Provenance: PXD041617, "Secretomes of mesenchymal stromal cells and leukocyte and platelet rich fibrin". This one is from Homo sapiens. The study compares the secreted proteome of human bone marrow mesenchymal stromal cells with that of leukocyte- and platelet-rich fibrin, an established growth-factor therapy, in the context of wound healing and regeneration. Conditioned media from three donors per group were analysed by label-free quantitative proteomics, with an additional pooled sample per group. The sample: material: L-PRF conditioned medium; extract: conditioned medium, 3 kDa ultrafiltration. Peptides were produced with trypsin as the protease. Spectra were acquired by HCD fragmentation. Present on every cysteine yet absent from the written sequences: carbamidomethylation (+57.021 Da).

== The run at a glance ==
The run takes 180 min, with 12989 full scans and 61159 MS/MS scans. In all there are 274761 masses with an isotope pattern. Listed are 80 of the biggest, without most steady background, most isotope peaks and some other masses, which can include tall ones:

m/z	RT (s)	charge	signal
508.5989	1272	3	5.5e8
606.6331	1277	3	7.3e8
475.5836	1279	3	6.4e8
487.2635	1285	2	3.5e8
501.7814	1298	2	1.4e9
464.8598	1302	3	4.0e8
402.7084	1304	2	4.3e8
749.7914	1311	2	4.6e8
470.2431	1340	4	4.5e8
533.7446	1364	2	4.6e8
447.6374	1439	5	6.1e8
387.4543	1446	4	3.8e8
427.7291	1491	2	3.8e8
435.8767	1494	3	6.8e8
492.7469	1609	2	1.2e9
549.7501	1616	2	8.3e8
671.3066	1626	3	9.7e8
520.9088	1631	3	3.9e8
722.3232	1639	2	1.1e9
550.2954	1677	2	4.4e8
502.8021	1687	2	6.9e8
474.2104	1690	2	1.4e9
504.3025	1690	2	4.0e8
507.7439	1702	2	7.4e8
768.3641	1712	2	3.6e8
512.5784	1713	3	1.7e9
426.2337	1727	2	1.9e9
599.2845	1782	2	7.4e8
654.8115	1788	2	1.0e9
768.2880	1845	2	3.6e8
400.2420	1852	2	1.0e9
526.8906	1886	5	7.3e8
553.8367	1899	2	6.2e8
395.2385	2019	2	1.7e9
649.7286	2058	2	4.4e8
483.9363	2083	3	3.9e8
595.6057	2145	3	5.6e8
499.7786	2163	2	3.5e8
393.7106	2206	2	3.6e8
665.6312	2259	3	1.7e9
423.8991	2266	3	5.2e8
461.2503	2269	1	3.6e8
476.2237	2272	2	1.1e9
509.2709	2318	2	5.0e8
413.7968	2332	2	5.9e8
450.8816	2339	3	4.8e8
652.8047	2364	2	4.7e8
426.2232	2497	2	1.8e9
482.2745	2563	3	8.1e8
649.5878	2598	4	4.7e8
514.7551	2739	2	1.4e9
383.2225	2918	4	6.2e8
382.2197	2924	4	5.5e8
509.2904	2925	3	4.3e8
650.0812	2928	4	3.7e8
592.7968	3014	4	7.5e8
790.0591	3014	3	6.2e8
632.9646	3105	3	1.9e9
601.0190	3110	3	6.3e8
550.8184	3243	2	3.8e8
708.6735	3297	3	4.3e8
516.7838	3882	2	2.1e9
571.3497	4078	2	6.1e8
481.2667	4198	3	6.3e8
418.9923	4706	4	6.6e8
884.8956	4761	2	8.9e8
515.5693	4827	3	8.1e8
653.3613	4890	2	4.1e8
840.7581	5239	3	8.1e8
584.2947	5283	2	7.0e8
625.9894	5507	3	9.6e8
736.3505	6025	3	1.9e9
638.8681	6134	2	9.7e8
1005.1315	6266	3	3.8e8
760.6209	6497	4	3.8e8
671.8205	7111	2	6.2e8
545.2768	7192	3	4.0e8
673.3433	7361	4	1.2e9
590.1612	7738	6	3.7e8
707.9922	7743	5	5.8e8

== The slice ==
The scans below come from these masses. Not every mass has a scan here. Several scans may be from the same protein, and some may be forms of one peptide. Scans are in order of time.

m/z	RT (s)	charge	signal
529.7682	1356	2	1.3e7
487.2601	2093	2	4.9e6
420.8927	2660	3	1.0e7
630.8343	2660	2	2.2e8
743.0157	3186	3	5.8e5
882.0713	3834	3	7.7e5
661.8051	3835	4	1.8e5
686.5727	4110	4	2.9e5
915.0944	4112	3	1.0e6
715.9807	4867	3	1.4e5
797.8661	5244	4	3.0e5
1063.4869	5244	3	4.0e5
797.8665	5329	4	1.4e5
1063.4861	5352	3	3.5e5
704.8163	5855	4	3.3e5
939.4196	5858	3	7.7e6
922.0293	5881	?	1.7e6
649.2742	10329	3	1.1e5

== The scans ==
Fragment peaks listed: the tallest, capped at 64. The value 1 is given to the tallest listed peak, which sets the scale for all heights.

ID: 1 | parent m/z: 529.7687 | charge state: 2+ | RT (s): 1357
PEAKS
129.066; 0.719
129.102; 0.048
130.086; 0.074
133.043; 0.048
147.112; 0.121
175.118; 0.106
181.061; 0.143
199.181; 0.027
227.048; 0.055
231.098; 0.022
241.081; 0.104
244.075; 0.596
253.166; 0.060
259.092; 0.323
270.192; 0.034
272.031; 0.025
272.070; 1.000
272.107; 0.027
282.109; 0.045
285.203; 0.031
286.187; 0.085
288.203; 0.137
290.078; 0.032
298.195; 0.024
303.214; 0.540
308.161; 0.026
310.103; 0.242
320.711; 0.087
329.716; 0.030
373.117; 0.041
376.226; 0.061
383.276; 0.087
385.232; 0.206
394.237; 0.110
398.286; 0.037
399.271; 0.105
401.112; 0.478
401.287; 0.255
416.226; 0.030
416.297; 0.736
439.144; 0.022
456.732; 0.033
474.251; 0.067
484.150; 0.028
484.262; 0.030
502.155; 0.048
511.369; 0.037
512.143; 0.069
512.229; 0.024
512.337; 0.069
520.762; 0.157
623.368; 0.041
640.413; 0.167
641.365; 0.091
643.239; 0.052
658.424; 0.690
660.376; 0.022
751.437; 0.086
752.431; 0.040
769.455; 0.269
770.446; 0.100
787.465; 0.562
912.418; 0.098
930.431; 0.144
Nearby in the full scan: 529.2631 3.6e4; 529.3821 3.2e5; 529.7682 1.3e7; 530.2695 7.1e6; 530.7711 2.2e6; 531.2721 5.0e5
Assignment: [Glu->pyro-Glu]-ECEEIIRK - very likely, 90%
Assignments:
129.102,y1-H2O
130.086,y1-NH3
133.043,immonium C(cam)
147.112,y1
231.098,int. EE-CO
241.081,int. EE-H2O
244.075,a2
259.092,int. EE
270.192,int. IR
272.070,b2
285.203,y2-H2O
286.187,y2-NH3
290.078,int. CE
303.214,y2
320.711,y5-H2O++
329.716,y5++
373.117,a3
383.276,int. IIR
385.232,y6-H2O++
394.237,y6++
398.286,y3-H2O
399.271,y3-NH3
401.112,b3
416.297,y3
474.251,y7++
511.369,y4-H2O
512.143,b4-H2O
520.762,precursor-H2O++
640.413,y5-H2O
643.239,b5
658.424,y5
769.455,y6-H2O
770.446,y6-NH3
787.465,y6
912.418,b7

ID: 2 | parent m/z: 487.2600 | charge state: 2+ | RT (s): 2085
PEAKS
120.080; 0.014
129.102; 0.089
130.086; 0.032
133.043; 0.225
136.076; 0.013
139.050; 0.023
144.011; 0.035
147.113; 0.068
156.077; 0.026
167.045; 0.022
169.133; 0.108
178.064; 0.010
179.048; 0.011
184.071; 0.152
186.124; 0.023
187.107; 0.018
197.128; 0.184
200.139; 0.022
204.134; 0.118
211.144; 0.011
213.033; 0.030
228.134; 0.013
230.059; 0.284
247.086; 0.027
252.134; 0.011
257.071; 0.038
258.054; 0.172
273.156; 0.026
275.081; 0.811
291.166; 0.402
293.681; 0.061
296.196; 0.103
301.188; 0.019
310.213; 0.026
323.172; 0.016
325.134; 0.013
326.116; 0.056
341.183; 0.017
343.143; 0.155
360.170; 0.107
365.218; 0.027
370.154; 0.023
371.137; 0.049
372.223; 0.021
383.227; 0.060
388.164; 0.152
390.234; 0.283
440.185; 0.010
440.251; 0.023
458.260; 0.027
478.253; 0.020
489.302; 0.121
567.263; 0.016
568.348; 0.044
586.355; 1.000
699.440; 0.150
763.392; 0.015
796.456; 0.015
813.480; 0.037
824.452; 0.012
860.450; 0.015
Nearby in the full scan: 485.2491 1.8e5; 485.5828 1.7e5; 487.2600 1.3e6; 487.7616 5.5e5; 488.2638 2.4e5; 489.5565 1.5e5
Assignment: CNIPVVSGK - near certain, 99%
Assignments:
129.102,y1-H2O
130.086,y1-NH3
133.043,a1
147.113,y1
169.133,int. PV-CO
186.124,y2-H2O
187.107,y2-NH3
197.128,int. PV
200.139,int. NI-CO
204.134,y2
211.144,int. IP
228.134,int. NI
247.086,a2
257.071,b2-H2O
258.054,b2-NH3
273.156,y3-H2O
275.081,b2
291.166,y3
293.681,y6++
296.196,int. PVV
310.213,int. IPV
360.170,a3
370.154,b3-H2O
371.137,b3-NH3
372.223,y4-H2O
383.227,int. PVVS
388.164,b3
390.234,y4
440.251,int. PVVSG
478.253,precursor-H2O++
489.302,y5
567.263,b5-NH3
568.348,y6-H2O
586.355,y6
699.440,y7
796.456,y8-NH3
813.480,y8

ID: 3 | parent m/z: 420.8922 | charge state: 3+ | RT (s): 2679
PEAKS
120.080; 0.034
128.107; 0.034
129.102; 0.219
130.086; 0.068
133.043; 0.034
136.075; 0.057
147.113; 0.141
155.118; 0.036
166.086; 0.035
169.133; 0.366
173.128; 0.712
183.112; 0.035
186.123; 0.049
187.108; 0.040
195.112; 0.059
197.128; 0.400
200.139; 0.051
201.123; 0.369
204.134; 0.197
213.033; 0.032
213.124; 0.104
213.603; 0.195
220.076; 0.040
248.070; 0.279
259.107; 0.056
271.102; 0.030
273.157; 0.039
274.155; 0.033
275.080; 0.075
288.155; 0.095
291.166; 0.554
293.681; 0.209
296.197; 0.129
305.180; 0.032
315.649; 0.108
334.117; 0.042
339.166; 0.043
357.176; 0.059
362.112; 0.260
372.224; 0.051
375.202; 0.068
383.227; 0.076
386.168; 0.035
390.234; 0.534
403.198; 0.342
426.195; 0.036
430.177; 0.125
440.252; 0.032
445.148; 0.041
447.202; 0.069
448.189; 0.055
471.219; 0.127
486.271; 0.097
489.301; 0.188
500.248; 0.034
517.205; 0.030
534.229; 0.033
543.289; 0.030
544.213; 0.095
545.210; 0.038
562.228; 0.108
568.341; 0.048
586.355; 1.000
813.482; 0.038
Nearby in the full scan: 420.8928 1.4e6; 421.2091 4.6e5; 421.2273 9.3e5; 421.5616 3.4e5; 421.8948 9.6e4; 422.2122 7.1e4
Compared with scan 2, the neutral mass is about 287.15 Da heavier. Shared peaks include scan 2's y1, y2, y3, y4, y5, y6, y6++ and y8. Shifted by that mass: scan 2's b2 to 562.228 (b5 here).
Assignment: TVSCNIPVVSGK - near certain, 99%
Assignments:
129.102,y1-H2O
130.086,y1-NH3
133.043,immonium C(cam)
147.113,y1
169.133,int. PV-CO
173.128,a2
183.112,b2-H2O
186.123,y2-H2O
187.108,y2-NH3
197.128,int. PV
201.123,b2
204.134,y2
220.076,int. SC-CO
248.070,int. SC
273.157,y3-H2O
275.080,int. CN
288.155,b3
291.166,y3
293.681,y6++
296.197,int. PVV
362.112,int. SCN
372.224,y4-H2O
383.227,int. PVVS
390.234,y4
430.177,b4-H2O
440.252,int. PVVSG
448.189,b4
489.301,y5
544.213,b5-H2O
562.228,b5
568.341,y6-H2O
586.355,y6
813.482,y8

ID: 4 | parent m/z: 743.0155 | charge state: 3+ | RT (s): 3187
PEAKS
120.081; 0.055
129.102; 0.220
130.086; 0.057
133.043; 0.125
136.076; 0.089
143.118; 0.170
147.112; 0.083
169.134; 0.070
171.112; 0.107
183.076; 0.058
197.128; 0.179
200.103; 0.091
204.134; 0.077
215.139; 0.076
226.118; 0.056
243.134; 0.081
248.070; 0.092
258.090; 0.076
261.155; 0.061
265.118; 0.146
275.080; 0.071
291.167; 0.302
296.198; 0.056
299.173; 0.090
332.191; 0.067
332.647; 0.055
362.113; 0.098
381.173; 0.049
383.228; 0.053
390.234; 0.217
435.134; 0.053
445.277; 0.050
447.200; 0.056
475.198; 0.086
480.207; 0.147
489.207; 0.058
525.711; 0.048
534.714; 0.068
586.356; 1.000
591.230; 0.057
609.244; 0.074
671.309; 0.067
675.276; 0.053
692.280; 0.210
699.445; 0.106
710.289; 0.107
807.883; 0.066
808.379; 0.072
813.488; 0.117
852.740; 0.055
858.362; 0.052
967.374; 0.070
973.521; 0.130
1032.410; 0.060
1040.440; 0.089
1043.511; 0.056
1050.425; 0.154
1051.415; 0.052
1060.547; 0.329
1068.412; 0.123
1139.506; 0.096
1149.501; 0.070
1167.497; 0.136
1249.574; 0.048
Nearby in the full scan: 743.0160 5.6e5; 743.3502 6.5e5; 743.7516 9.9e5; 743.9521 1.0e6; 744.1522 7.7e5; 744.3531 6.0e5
Relative to scan 3, the neutral mass is about 966.37 Da heavier. The peaks in common include scan 3's y1, y2, y3, y4, y6 and y8. Shifted by that mass: scan 3's b2 to 1167.497 (b9 here).
Assignment: EYCRTPCTVSCNIPVVSGK - near certain, 99%
Assignments:
129.102,y1-H2O
130.086,y1-NH3
133.043,immonium C(cam)
136.076,immonium Y
147.112,y1
169.134,int. PV-CO
197.128,int. PV
204.134,y2
248.070,int. SC
258.090,int. PC
265.118,a2
275.080,int. CN
291.167,y3
296.198,int. PVV
362.113,int. SCN
383.228,int. PVVS
390.234,y4
435.134,b3-H2O
475.198,int. SCNI
525.711,b8-H2O++
534.714,b8++
586.356,y6
591.230,b4-H2O
609.244,b4
692.280,b5-H2O
699.445,y7
710.289,b5
813.488,y8
967.374,b7
973.521,y9
1043.511,y10-NH3
1050.425,b8-H2O
1060.547,y10
1068.412,b8
1167.497,b9

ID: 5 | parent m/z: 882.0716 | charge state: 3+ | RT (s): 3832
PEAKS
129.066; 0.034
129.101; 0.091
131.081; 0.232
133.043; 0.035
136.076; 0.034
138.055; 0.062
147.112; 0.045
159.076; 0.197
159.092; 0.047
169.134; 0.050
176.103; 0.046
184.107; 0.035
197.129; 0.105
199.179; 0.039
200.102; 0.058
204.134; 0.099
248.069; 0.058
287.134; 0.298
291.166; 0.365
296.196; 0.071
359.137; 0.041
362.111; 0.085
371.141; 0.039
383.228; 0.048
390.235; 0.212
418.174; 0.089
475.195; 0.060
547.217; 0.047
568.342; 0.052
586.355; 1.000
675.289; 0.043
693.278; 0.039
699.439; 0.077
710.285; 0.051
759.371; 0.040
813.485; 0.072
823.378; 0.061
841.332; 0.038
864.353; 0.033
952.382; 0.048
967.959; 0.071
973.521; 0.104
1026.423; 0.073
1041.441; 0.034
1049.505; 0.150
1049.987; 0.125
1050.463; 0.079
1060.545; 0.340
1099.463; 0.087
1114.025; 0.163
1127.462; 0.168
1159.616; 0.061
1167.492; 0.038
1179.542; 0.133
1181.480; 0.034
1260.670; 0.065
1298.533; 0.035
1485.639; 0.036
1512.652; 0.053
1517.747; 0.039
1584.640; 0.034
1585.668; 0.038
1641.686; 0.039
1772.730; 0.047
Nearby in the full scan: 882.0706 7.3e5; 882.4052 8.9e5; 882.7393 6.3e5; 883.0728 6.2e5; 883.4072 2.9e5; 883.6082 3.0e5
Relative to scan 4, this peptide measures about 417.17 Da heavier. The peaks in common include scan 4's y2, y3, y4, y6, y7, y8, y9 and y10. Moved by the same mass: that scan's b4 to 1026.423 (b8 here), b5 to 1127.462 (b9 here), b9 to 1584.640 (b13 here).
Assignment: SAQMEYCRTPCTVSCNIPVVSGK - near certain, 99%
Assignments:
129.101,y1-H2O
131.081,a2
133.043,immonium C(cam)
136.076,immonium Y
147.112,y1
159.076,b2
169.134,int. PV-CO
197.129,int. PV
200.102,int. AQ
204.134,y2
248.069,int. SC
287.134,b3
291.166,y3
296.196,int. PVV
359.137,int. TPC
362.111,int. SCN
383.228,int. PVVS
390.235,y4
418.174,b4
475.195,int. SCNI
547.217,b5
568.342,y6-H2O
586.355,y6
699.439,y7
710.285,b6
759.371,y14++
813.485,y8
967.959,y17++
973.521,y9
1026.423,b8
1049.505,y18++
1060.545,y10
1099.463,a9
1114.025,y19++
1127.462,b9
1159.616,y11
1179.542,y20++
1260.670,y12
1517.747,y14
1584.640,b13

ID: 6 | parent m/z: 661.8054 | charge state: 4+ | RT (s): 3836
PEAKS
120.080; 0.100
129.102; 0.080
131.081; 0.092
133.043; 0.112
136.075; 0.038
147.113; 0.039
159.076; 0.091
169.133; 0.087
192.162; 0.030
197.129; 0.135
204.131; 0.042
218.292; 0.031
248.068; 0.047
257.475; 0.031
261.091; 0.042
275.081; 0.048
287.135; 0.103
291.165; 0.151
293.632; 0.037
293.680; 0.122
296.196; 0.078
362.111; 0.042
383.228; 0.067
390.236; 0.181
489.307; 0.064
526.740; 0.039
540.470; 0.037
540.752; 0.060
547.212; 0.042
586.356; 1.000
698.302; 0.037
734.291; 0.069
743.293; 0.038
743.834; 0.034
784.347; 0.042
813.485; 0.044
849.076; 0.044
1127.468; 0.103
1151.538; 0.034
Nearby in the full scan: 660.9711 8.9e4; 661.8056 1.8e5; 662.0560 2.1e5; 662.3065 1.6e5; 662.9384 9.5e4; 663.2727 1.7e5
The same neutral mass as scan 5, at another charge and at about the same time. Recurring here: scan 5's b5, b9, y1, y2, y3, y4, y6 and y8.
Assignment: SAQMEYCRTPCTVSCNIPVVSGK - near certain, 99%
Assignments:
129.102,y1-H2O
131.081,a2
133.043,immonium C(cam)
136.075,immonium Y
147.113,y1
159.076,b2
169.133,int. PV-CO
197.129,int. PV
204.131,y2
248.068,int. SC
261.091,int. ME
275.081,int. CN
287.135,b3
291.165,y3
293.680,y6++
296.196,int. PVV
362.111,int. SCN
383.228,int. PVVS
390.236,y4
489.307,y5
547.212,b5
586.356,y6
734.291,b12-H2O++
743.293,b12++
813.485,y8
1127.468,b9

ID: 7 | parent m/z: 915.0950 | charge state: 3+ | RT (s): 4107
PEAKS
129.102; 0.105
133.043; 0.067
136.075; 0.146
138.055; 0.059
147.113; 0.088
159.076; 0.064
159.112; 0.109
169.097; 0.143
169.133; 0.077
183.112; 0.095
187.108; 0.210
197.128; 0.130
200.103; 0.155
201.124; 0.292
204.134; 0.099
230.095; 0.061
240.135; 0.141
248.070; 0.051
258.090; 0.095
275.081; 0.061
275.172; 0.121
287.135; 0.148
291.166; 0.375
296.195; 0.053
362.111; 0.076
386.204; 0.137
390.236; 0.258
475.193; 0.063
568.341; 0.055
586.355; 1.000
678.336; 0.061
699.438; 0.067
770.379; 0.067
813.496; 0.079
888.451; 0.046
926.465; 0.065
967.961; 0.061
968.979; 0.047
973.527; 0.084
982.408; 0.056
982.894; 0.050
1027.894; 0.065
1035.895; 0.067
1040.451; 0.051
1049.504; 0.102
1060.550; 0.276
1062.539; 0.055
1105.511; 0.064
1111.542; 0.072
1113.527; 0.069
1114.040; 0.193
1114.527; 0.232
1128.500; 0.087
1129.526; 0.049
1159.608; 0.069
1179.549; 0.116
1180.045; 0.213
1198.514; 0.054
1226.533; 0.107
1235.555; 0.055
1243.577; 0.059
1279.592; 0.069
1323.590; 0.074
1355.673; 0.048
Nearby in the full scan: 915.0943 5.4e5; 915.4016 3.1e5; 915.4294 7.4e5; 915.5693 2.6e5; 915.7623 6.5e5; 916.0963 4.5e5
Relative to scan 5, this peptide measures about 99.07 Da heavier. Shared peaks include scan 5's y8, y9, y10, y11, y17++, y18++, y19++ and y20++. Moved by the same mass: that scan's b3 to 386.204 (b4 here), b9 to 1226.533 (b10 here).
Assignment: VSAQMEYCRTPCTVSCNIPVVSGK - near certain, 99%
Assignments:
129.102,y1-H2O
133.043,immonium C(cam)
136.075,immonium Y
147.113,y1
159.076,int. SA
159.112,a2
169.097,b2-H2O
169.133,int. PV-CO
183.112,int. TV-H2O
187.108,b2
197.128,int. PV
200.103,int. AQ
201.124,int. TV
204.134,y2
230.095,int. PC-CO
240.135,b3-H2O
248.070,int. SC
258.090,int. PC
275.081,int. CN
287.135,int. SAQ
291.166,y3
296.195,int. PVV
362.111,int. SCN
386.204,b4
390.236,y4
568.341,y6-H2O
586.355,y6
699.438,y7
813.496,y8
967.961,y17++
973.527,y9
1049.504,y18++
1060.550,y10
1105.511,y19-NH3++
1114.040,y19++
1159.608,y11
1179.549,y20++
1180.045,y20++ 13C
1226.533,b10
1243.577,y21++
1323.590,b11

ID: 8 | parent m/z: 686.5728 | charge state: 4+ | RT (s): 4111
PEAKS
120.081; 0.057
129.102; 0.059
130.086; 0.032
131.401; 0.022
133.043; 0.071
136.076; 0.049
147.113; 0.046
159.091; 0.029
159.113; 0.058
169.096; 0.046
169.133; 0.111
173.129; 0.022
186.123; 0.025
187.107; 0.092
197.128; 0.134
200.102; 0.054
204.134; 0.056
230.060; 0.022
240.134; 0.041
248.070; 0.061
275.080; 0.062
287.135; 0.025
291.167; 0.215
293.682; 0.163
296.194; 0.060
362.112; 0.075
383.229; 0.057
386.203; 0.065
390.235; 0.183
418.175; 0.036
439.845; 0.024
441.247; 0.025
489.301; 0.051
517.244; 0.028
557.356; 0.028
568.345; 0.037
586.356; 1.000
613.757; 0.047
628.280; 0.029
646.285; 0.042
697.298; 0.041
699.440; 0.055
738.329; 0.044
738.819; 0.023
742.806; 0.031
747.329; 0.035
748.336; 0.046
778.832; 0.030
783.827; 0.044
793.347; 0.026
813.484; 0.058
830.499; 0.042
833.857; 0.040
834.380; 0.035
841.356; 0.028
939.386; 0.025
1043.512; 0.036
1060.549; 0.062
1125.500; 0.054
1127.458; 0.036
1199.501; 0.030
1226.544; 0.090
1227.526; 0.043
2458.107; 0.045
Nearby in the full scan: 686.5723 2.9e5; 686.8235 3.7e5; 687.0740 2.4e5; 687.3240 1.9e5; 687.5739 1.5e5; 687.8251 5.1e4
The same neutral mass as scan 7, in a different charge state and at about the same time. Recurring here: that scan's y1, y2, y3, y4, y6, y7, y8 and y10.
Assignment: VSAQMEYCRTPCTVSCNIPVVSGK - near certain, 99%
Assignments:
129.102,y1-H2O
130.086,y1-NH3
133.043,immonium C(cam)
136.076,immonium Y
147.113,y1
159.113,a2
169.096,b2-H2O
169.133,int. PV-CO
186.123,y2-H2O
187.107,b2
197.128,int. PV
200.102,int. AQ
204.134,y2
230.060,int. SC-H2O
240.134,b3-H2O
248.070,int. SC
275.080,int. CN
287.135,int. SAQ
291.167,y3
293.682,y6++
296.194,int. PVV
362.112,int. SCN
383.229,int. PVVS
386.203,b4
390.235,y4
418.175,int. SAQM
489.301,y5
517.244,b5
568.345,y6-H2O
586.356,y6
628.280,b6-H2O
646.285,b6
699.440,y7
783.827,b13-H2O++
813.484,y8
833.857,b14-NH3++
1043.512,y10-NH3
1060.549,y10

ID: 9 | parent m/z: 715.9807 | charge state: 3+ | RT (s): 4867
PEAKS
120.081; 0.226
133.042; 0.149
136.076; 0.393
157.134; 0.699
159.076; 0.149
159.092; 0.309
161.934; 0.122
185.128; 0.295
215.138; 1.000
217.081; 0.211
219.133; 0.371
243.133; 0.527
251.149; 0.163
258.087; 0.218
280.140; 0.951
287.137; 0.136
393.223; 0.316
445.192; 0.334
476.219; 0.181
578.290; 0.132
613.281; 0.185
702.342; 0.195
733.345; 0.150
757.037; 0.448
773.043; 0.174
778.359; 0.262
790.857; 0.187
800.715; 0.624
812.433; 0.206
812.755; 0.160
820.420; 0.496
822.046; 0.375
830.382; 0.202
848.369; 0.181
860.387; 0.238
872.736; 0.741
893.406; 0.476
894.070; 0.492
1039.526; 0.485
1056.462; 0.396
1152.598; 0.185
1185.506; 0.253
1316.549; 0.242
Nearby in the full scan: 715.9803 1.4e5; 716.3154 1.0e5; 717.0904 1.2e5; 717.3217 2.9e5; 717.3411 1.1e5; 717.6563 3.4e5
Assignment: LESDVSAQMEYCRTPCTV - near certain, 99%
Assignments:
133.042,immonium C(cam)
136.076,immonium Y
215.138,a2
219.133,y2
243.133,b2
287.137,int. SAQ
445.192,b4
476.219,y4
613.281,b6-H2O
702.342,b7
830.382,b8
893.406,y7
1056.462,y8
1185.506,y9
1316.549,y10

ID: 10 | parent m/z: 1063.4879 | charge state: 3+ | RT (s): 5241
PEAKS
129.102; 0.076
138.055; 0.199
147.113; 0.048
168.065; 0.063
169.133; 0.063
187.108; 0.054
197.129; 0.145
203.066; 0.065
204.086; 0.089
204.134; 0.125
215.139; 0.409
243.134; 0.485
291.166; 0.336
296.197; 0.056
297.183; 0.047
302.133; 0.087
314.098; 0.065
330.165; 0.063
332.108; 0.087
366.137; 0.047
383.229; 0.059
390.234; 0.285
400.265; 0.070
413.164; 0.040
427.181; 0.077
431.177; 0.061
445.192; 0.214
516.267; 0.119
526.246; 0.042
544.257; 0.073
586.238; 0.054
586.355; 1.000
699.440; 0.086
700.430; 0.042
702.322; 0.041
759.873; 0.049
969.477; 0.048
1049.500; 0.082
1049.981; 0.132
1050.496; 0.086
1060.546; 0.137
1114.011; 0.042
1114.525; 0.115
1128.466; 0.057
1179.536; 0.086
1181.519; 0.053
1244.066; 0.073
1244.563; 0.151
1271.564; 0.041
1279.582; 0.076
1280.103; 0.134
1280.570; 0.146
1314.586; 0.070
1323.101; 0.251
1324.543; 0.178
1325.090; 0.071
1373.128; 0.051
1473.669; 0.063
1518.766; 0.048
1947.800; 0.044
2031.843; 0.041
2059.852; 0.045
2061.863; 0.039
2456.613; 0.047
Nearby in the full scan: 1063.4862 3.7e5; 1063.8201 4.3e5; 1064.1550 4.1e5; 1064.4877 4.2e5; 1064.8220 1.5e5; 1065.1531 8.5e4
Against scan 7, the neutral mass is about 445.18 Da heavier. Shared peaks include scan 7's y2, y3, y4, y6, y7, y10, y18++ and y20++.
Assignment: LESDVSAQ[Deamidated]MEYCRTPCTVSCNIPVVSGK - near certain, 98%
Assignments:
129.102,y1-H2O
147.113,y1
169.133,int. PV-CO
187.108,y2-NH3
197.129,int. PV
203.066,int. SD
204.134,y2
215.139,a2
243.134,b2
291.166,y3
296.197,int. PVV
302.133,int. SDV
314.098,int. ESD-H2O
330.165,b3
332.108,int. ESD
383.229,int. PVVS
390.234,y4
427.181,b4-H2O
431.177,int. ESDV
445.192,b4
516.267,a5
526.246,b5-H2O
544.257,b5
586.355,y6
699.440,y7
702.322,b7
1049.500,y18++
1060.546,y10
1114.011,y19++
1179.536,y20++
1244.066,y21++
1244.563,y21++ 13C
1279.582,y22++
1314.586,y23-NH3++
1323.101,y23++
1473.669,y26++

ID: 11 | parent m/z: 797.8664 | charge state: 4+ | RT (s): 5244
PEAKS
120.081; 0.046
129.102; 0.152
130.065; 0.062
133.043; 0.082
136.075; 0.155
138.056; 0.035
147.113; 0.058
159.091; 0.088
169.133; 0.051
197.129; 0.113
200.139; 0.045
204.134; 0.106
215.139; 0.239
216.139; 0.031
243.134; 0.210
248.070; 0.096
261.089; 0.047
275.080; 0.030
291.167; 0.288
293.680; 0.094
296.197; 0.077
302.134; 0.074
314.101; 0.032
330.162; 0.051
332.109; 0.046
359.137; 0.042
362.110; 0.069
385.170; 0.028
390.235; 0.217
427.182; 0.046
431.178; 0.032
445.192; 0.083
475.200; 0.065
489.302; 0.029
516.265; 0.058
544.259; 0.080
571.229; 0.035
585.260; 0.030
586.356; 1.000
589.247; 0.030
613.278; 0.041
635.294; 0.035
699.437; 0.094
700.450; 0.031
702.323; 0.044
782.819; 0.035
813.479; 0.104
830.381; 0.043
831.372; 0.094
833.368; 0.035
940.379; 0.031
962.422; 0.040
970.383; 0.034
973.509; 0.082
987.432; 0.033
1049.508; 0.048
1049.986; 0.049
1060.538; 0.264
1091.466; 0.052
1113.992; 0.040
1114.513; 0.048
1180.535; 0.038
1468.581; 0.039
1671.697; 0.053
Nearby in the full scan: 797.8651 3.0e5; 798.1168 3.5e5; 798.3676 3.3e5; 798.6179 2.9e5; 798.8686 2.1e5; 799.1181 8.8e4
The same neutral mass as scan 10, in a different charge state and at about the same time. The peaks in common include scan 10's y1, y2, y3, y4, y6, y7, y10 and y18++.
Assignment: LESDVSAQ[Deamidated]MEYCRTPCTVSCNIPVVSGK - likely, 75%
Assignments:
129.102,y1-H2O
133.043,immonium C(cam)
136.075,immonium Y
147.113,y1
169.133,int. PV-CO
197.129,int. PV
204.134,y2
215.139,a2
243.134,b2
248.070,int. SC
261.089,int. Q[Deamidated]M
275.080,int. CN
291.167,y3
293.680,y6++
296.197,int. PVV
302.134,int. SDV
330.162,b3
332.109,int. ESD
359.137,int. TPC
362.110,int. SCN
390.235,y4
427.182,b4-H2O
431.178,int. ESDV
445.192,b4
489.302,y5
516.265,a5
544.259,b5
586.356,y6
613.278,b6-H2O
699.437,y7
702.323,b7
813.479,y8
831.372,b8
962.422,b9
973.509,y9
1049.508,y18++
1060.538,y10
1091.466,b10
1671.697,b14

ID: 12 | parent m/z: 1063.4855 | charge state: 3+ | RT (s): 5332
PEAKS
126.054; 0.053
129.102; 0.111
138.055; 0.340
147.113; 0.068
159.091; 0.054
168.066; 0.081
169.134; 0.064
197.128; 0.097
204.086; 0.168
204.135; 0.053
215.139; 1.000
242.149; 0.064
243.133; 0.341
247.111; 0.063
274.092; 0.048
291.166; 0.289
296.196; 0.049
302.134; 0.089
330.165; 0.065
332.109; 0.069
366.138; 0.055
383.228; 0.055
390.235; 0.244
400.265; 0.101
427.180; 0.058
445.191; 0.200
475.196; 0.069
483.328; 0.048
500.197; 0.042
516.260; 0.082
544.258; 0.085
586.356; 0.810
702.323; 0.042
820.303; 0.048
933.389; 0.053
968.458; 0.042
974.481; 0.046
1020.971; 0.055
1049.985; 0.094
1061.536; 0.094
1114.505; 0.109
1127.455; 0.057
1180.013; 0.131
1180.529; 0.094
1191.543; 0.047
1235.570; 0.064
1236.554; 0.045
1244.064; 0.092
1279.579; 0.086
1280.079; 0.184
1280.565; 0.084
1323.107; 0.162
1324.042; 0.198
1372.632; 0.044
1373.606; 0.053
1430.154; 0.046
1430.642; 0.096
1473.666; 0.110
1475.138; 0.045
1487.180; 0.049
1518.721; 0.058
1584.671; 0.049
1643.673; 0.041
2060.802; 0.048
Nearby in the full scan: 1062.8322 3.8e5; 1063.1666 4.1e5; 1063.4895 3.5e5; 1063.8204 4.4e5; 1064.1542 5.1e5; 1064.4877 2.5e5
Same precursor as scan 10, but 2 min later. A modification may sit on another residue here, which would move the fragments between the two sites. Shared peaks include scan 10's y2, y3, y4, y6, y21++, y22++, y23++ and y26++.
Assignment: LESDVSAQMEYCRTPCTVSCN[Deamidated]IPVVSGK - very likely, 95%
Assignments:
129.102,y1-H2O
147.113,y1
169.134,int. PV-CO
197.128,int. PV
204.135,y2
215.139,a2
243.133,b2
291.166,y3
296.196,int. PVV
302.134,int. SDV
330.165,b3
332.109,int. ESD
383.228,int. PVVS
390.235,y4
427.180,b4-H2O
445.191,b4
544.258,b5
586.356,y6
702.323,b7
968.458,y17++
974.481,y9
1049.985,y18++
1061.536,y10
1114.505,y19++
1180.013,y20++
1235.570,y21-NH3++
1244.064,y21++
1279.579,y22++
1280.079,y22++ 13C
1323.107,y23++
1372.632,y24++
1430.154,y25++
1473.666,y26++
1518.721,y14

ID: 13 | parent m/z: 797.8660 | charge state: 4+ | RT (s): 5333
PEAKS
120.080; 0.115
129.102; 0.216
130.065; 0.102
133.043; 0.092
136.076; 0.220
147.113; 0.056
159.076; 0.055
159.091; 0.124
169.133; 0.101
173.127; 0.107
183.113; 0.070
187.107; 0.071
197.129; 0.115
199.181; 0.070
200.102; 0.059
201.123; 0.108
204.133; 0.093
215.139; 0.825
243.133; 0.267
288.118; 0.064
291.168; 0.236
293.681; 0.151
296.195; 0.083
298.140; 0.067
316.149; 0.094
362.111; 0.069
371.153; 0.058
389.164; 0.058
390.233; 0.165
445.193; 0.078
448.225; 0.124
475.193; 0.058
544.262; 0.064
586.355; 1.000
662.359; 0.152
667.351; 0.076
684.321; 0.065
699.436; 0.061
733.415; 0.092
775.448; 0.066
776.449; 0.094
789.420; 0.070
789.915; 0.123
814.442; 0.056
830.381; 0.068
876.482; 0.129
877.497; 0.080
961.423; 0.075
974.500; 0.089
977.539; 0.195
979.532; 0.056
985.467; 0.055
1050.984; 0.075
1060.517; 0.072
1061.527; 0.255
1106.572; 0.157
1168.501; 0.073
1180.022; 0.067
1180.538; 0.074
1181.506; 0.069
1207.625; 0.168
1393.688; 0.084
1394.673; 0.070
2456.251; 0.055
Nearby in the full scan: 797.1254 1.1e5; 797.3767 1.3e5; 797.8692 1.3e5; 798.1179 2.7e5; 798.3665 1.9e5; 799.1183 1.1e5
Same neutral mass as scan 12, at another charge and at about the same time. Recurring here: scan 12's y1, y2, y3, y4, y6, y9, y10 and y20++.
Assignment: LESDVSAQMEYCRTPCTVSCN[Deamidated]IPVVSGK - very likely, 90%
Assignments:
129.102,y1-H2O
133.043,immonium C(cam)
136.076,immonium Y
147.113,y1
159.076,int. SA
169.133,int. PV-CO
173.127,int. TV-CO
183.113,int. TV-H2O
187.107,y2-NH3
197.129,int. PV
200.102,int. AQ
201.123,int. TV
204.133,y2
215.139,a2
243.133,b2
291.168,y3
293.681,y6++
296.195,int. PVV
389.164,int. SDVS
390.233,y4
445.193,b4
544.262,b5
586.355,y6
684.321,b7-H2O
699.436,y7
830.381,b8
961.423,b9
974.500,y9
1061.527,y10
1180.022,y20++

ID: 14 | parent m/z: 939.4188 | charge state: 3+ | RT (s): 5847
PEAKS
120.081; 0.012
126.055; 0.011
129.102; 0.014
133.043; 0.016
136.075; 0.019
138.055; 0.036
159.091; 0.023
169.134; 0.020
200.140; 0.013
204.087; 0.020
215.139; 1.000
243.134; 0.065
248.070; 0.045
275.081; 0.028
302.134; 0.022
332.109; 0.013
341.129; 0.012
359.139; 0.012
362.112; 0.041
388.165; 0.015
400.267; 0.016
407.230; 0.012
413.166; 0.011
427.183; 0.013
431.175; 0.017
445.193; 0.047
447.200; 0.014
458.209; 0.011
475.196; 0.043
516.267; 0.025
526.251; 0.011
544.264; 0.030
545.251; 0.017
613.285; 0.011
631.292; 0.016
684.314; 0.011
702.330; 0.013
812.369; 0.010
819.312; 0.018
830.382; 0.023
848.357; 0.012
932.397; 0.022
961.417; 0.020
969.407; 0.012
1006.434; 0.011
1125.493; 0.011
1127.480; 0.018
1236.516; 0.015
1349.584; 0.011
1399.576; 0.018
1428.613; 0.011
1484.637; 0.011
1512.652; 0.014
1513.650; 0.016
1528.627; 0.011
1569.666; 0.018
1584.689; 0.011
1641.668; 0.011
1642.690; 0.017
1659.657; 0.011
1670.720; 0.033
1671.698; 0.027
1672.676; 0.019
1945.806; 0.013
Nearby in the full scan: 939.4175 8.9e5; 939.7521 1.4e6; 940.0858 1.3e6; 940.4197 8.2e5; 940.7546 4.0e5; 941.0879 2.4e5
Relative to scan 9, the neutral mass is about 670.31 Da heavier. Recurring here: that scan's b2, b4, b7 and b8.
Assignment: LESDVSAQMEYCRTPCTVSCNIPV - very likely, 90%
Assignments:
133.043,immonium C(cam)
136.075,immonium Y
215.139,y2
243.134,b2
248.070,int. SC
275.081,int. CN
302.134,int. SDV
332.109,int. ESD
341.129,int. TPC-H2O
359.139,int. TPC
362.112,int. SCN
388.165,int. CNI
427.183,b4-H2O
431.175,int. ESDV
445.193,b4
458.209,int. PCTV
475.196,int. SCNI
516.267,a5
526.251,b5-H2O
544.264,b5
613.285,b6-H2O
631.292,b6
684.314,b7-H2O
702.330,b7
830.382,b8
1236.516,b11-NH3
1569.666,b13
1670.720,b14

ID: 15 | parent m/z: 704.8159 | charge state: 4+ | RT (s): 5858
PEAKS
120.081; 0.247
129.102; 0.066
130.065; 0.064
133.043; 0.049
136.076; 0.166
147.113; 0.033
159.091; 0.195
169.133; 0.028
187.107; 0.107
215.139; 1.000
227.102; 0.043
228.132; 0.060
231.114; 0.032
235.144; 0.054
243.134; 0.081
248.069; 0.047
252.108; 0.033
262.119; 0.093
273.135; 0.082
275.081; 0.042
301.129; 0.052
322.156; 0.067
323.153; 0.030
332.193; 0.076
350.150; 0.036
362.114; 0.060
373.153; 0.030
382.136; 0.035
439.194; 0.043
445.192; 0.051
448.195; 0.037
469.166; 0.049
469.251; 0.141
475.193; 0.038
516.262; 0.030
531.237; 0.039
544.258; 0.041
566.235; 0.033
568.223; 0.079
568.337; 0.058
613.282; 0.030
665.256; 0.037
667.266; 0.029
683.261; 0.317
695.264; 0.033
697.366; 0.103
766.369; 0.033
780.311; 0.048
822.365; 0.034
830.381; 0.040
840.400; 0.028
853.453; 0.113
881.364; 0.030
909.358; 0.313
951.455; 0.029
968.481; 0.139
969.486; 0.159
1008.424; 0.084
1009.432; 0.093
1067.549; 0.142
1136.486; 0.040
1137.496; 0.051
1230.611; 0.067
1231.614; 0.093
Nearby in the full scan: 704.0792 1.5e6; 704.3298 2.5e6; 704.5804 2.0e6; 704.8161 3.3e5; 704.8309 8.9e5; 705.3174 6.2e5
The same neutral mass as scan 14, at another charge and at about the same time. The peaks in common include scan 14's b2, b4, b5, b8 and y2.
Assignment: LESDVSAQMEYCRTPCTVSCNIPV - toss-up, 60%
Assignments:
133.043,immonium C(cam)
136.076,immonium Y
215.139,y2
243.134,b2
362.114,int. SCN
445.192,b4
475.193,int. SCNI
544.258,b5
613.282,b6-H2O
830.381,b8

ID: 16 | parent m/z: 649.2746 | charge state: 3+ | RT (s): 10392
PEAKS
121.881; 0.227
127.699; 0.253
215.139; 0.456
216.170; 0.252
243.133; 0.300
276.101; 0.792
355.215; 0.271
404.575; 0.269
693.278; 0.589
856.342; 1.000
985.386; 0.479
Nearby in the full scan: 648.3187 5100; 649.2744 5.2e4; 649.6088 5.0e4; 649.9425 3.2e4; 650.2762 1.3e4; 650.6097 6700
Relative to scan 9, this peptide measures about 200.12 Da lighter. Recurring here: that scan's b2. Shifted by that mass: that scan's y4 to 276.101 (y2 here), y7 to 693.278 (y5 here), y8 to 856.342 (y6 here), y9 to 985.386 (y7 here).
Assignment: LESDVSAQMEYCRTPC - very likely, 90%
Assignments:
215.139,a2
243.133,b2
276.101,y2
693.278,y5
856.342,y6
985.386,y7

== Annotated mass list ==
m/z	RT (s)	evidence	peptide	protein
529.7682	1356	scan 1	[Glu->pyro-Glu]-ECEEIIRK	FGB
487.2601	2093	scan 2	CNIPVVSGK	FGB
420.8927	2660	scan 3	TVSCNIPVVSGK	FGB
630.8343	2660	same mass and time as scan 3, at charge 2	TVSCNIPVVSGK	FGB
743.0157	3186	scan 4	EYCRTPCTVSCNIPVVSGK	FGB
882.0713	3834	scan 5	SAQMEYCRTPCTVSCNIPVVSGK	FGB
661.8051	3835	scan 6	SAQMEYCRTPCTVSCNIPVVSGK	FGB
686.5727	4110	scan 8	VSAQMEYCRTPCTVSCNIPVVSGK	FGB
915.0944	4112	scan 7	VSAQMEYCRTPCTVSCNIPVVSGK	FGB
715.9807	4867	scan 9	LESDVSAQMEYCRTPCTV	FGB
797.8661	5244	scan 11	LESDVSAQ[Deamidated]MEYCRTPCTVSCNIPVVSGK (uncertain)	FGB, if the peptide is right
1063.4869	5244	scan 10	LESDVSAQ[Deamidated]MEYCRTPCTVSCNIPVVSGK	FGB
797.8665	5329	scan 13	LESDVSAQMEYCRTPCTVSCN[Deamidated]IPVVSGK	FGB
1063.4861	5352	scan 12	LESDVSAQMEYCRTPCTVSCN[Deamidated]IPVVSGK	FGB
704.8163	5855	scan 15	LESDVSAQMEYCRTPCTVSCNIPV (uncertain)	FGB, if the peptide is right
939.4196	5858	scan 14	LESDVSAQMEYCRTPCTVSCNIPV	FGB
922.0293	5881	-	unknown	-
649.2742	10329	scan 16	LESDVSAQMEYCRTPC	FGB

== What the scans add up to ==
- Scans 1, 2, 3, 4, 5, 6, 7, 8, 9, 10, 12, 13, 14 and 16: 10 peptides of Fibrinogen beta chain (FGB, P02675). These scans cover residues 212-247 of its 491 residues. Scans 11 and 15 may belong here too.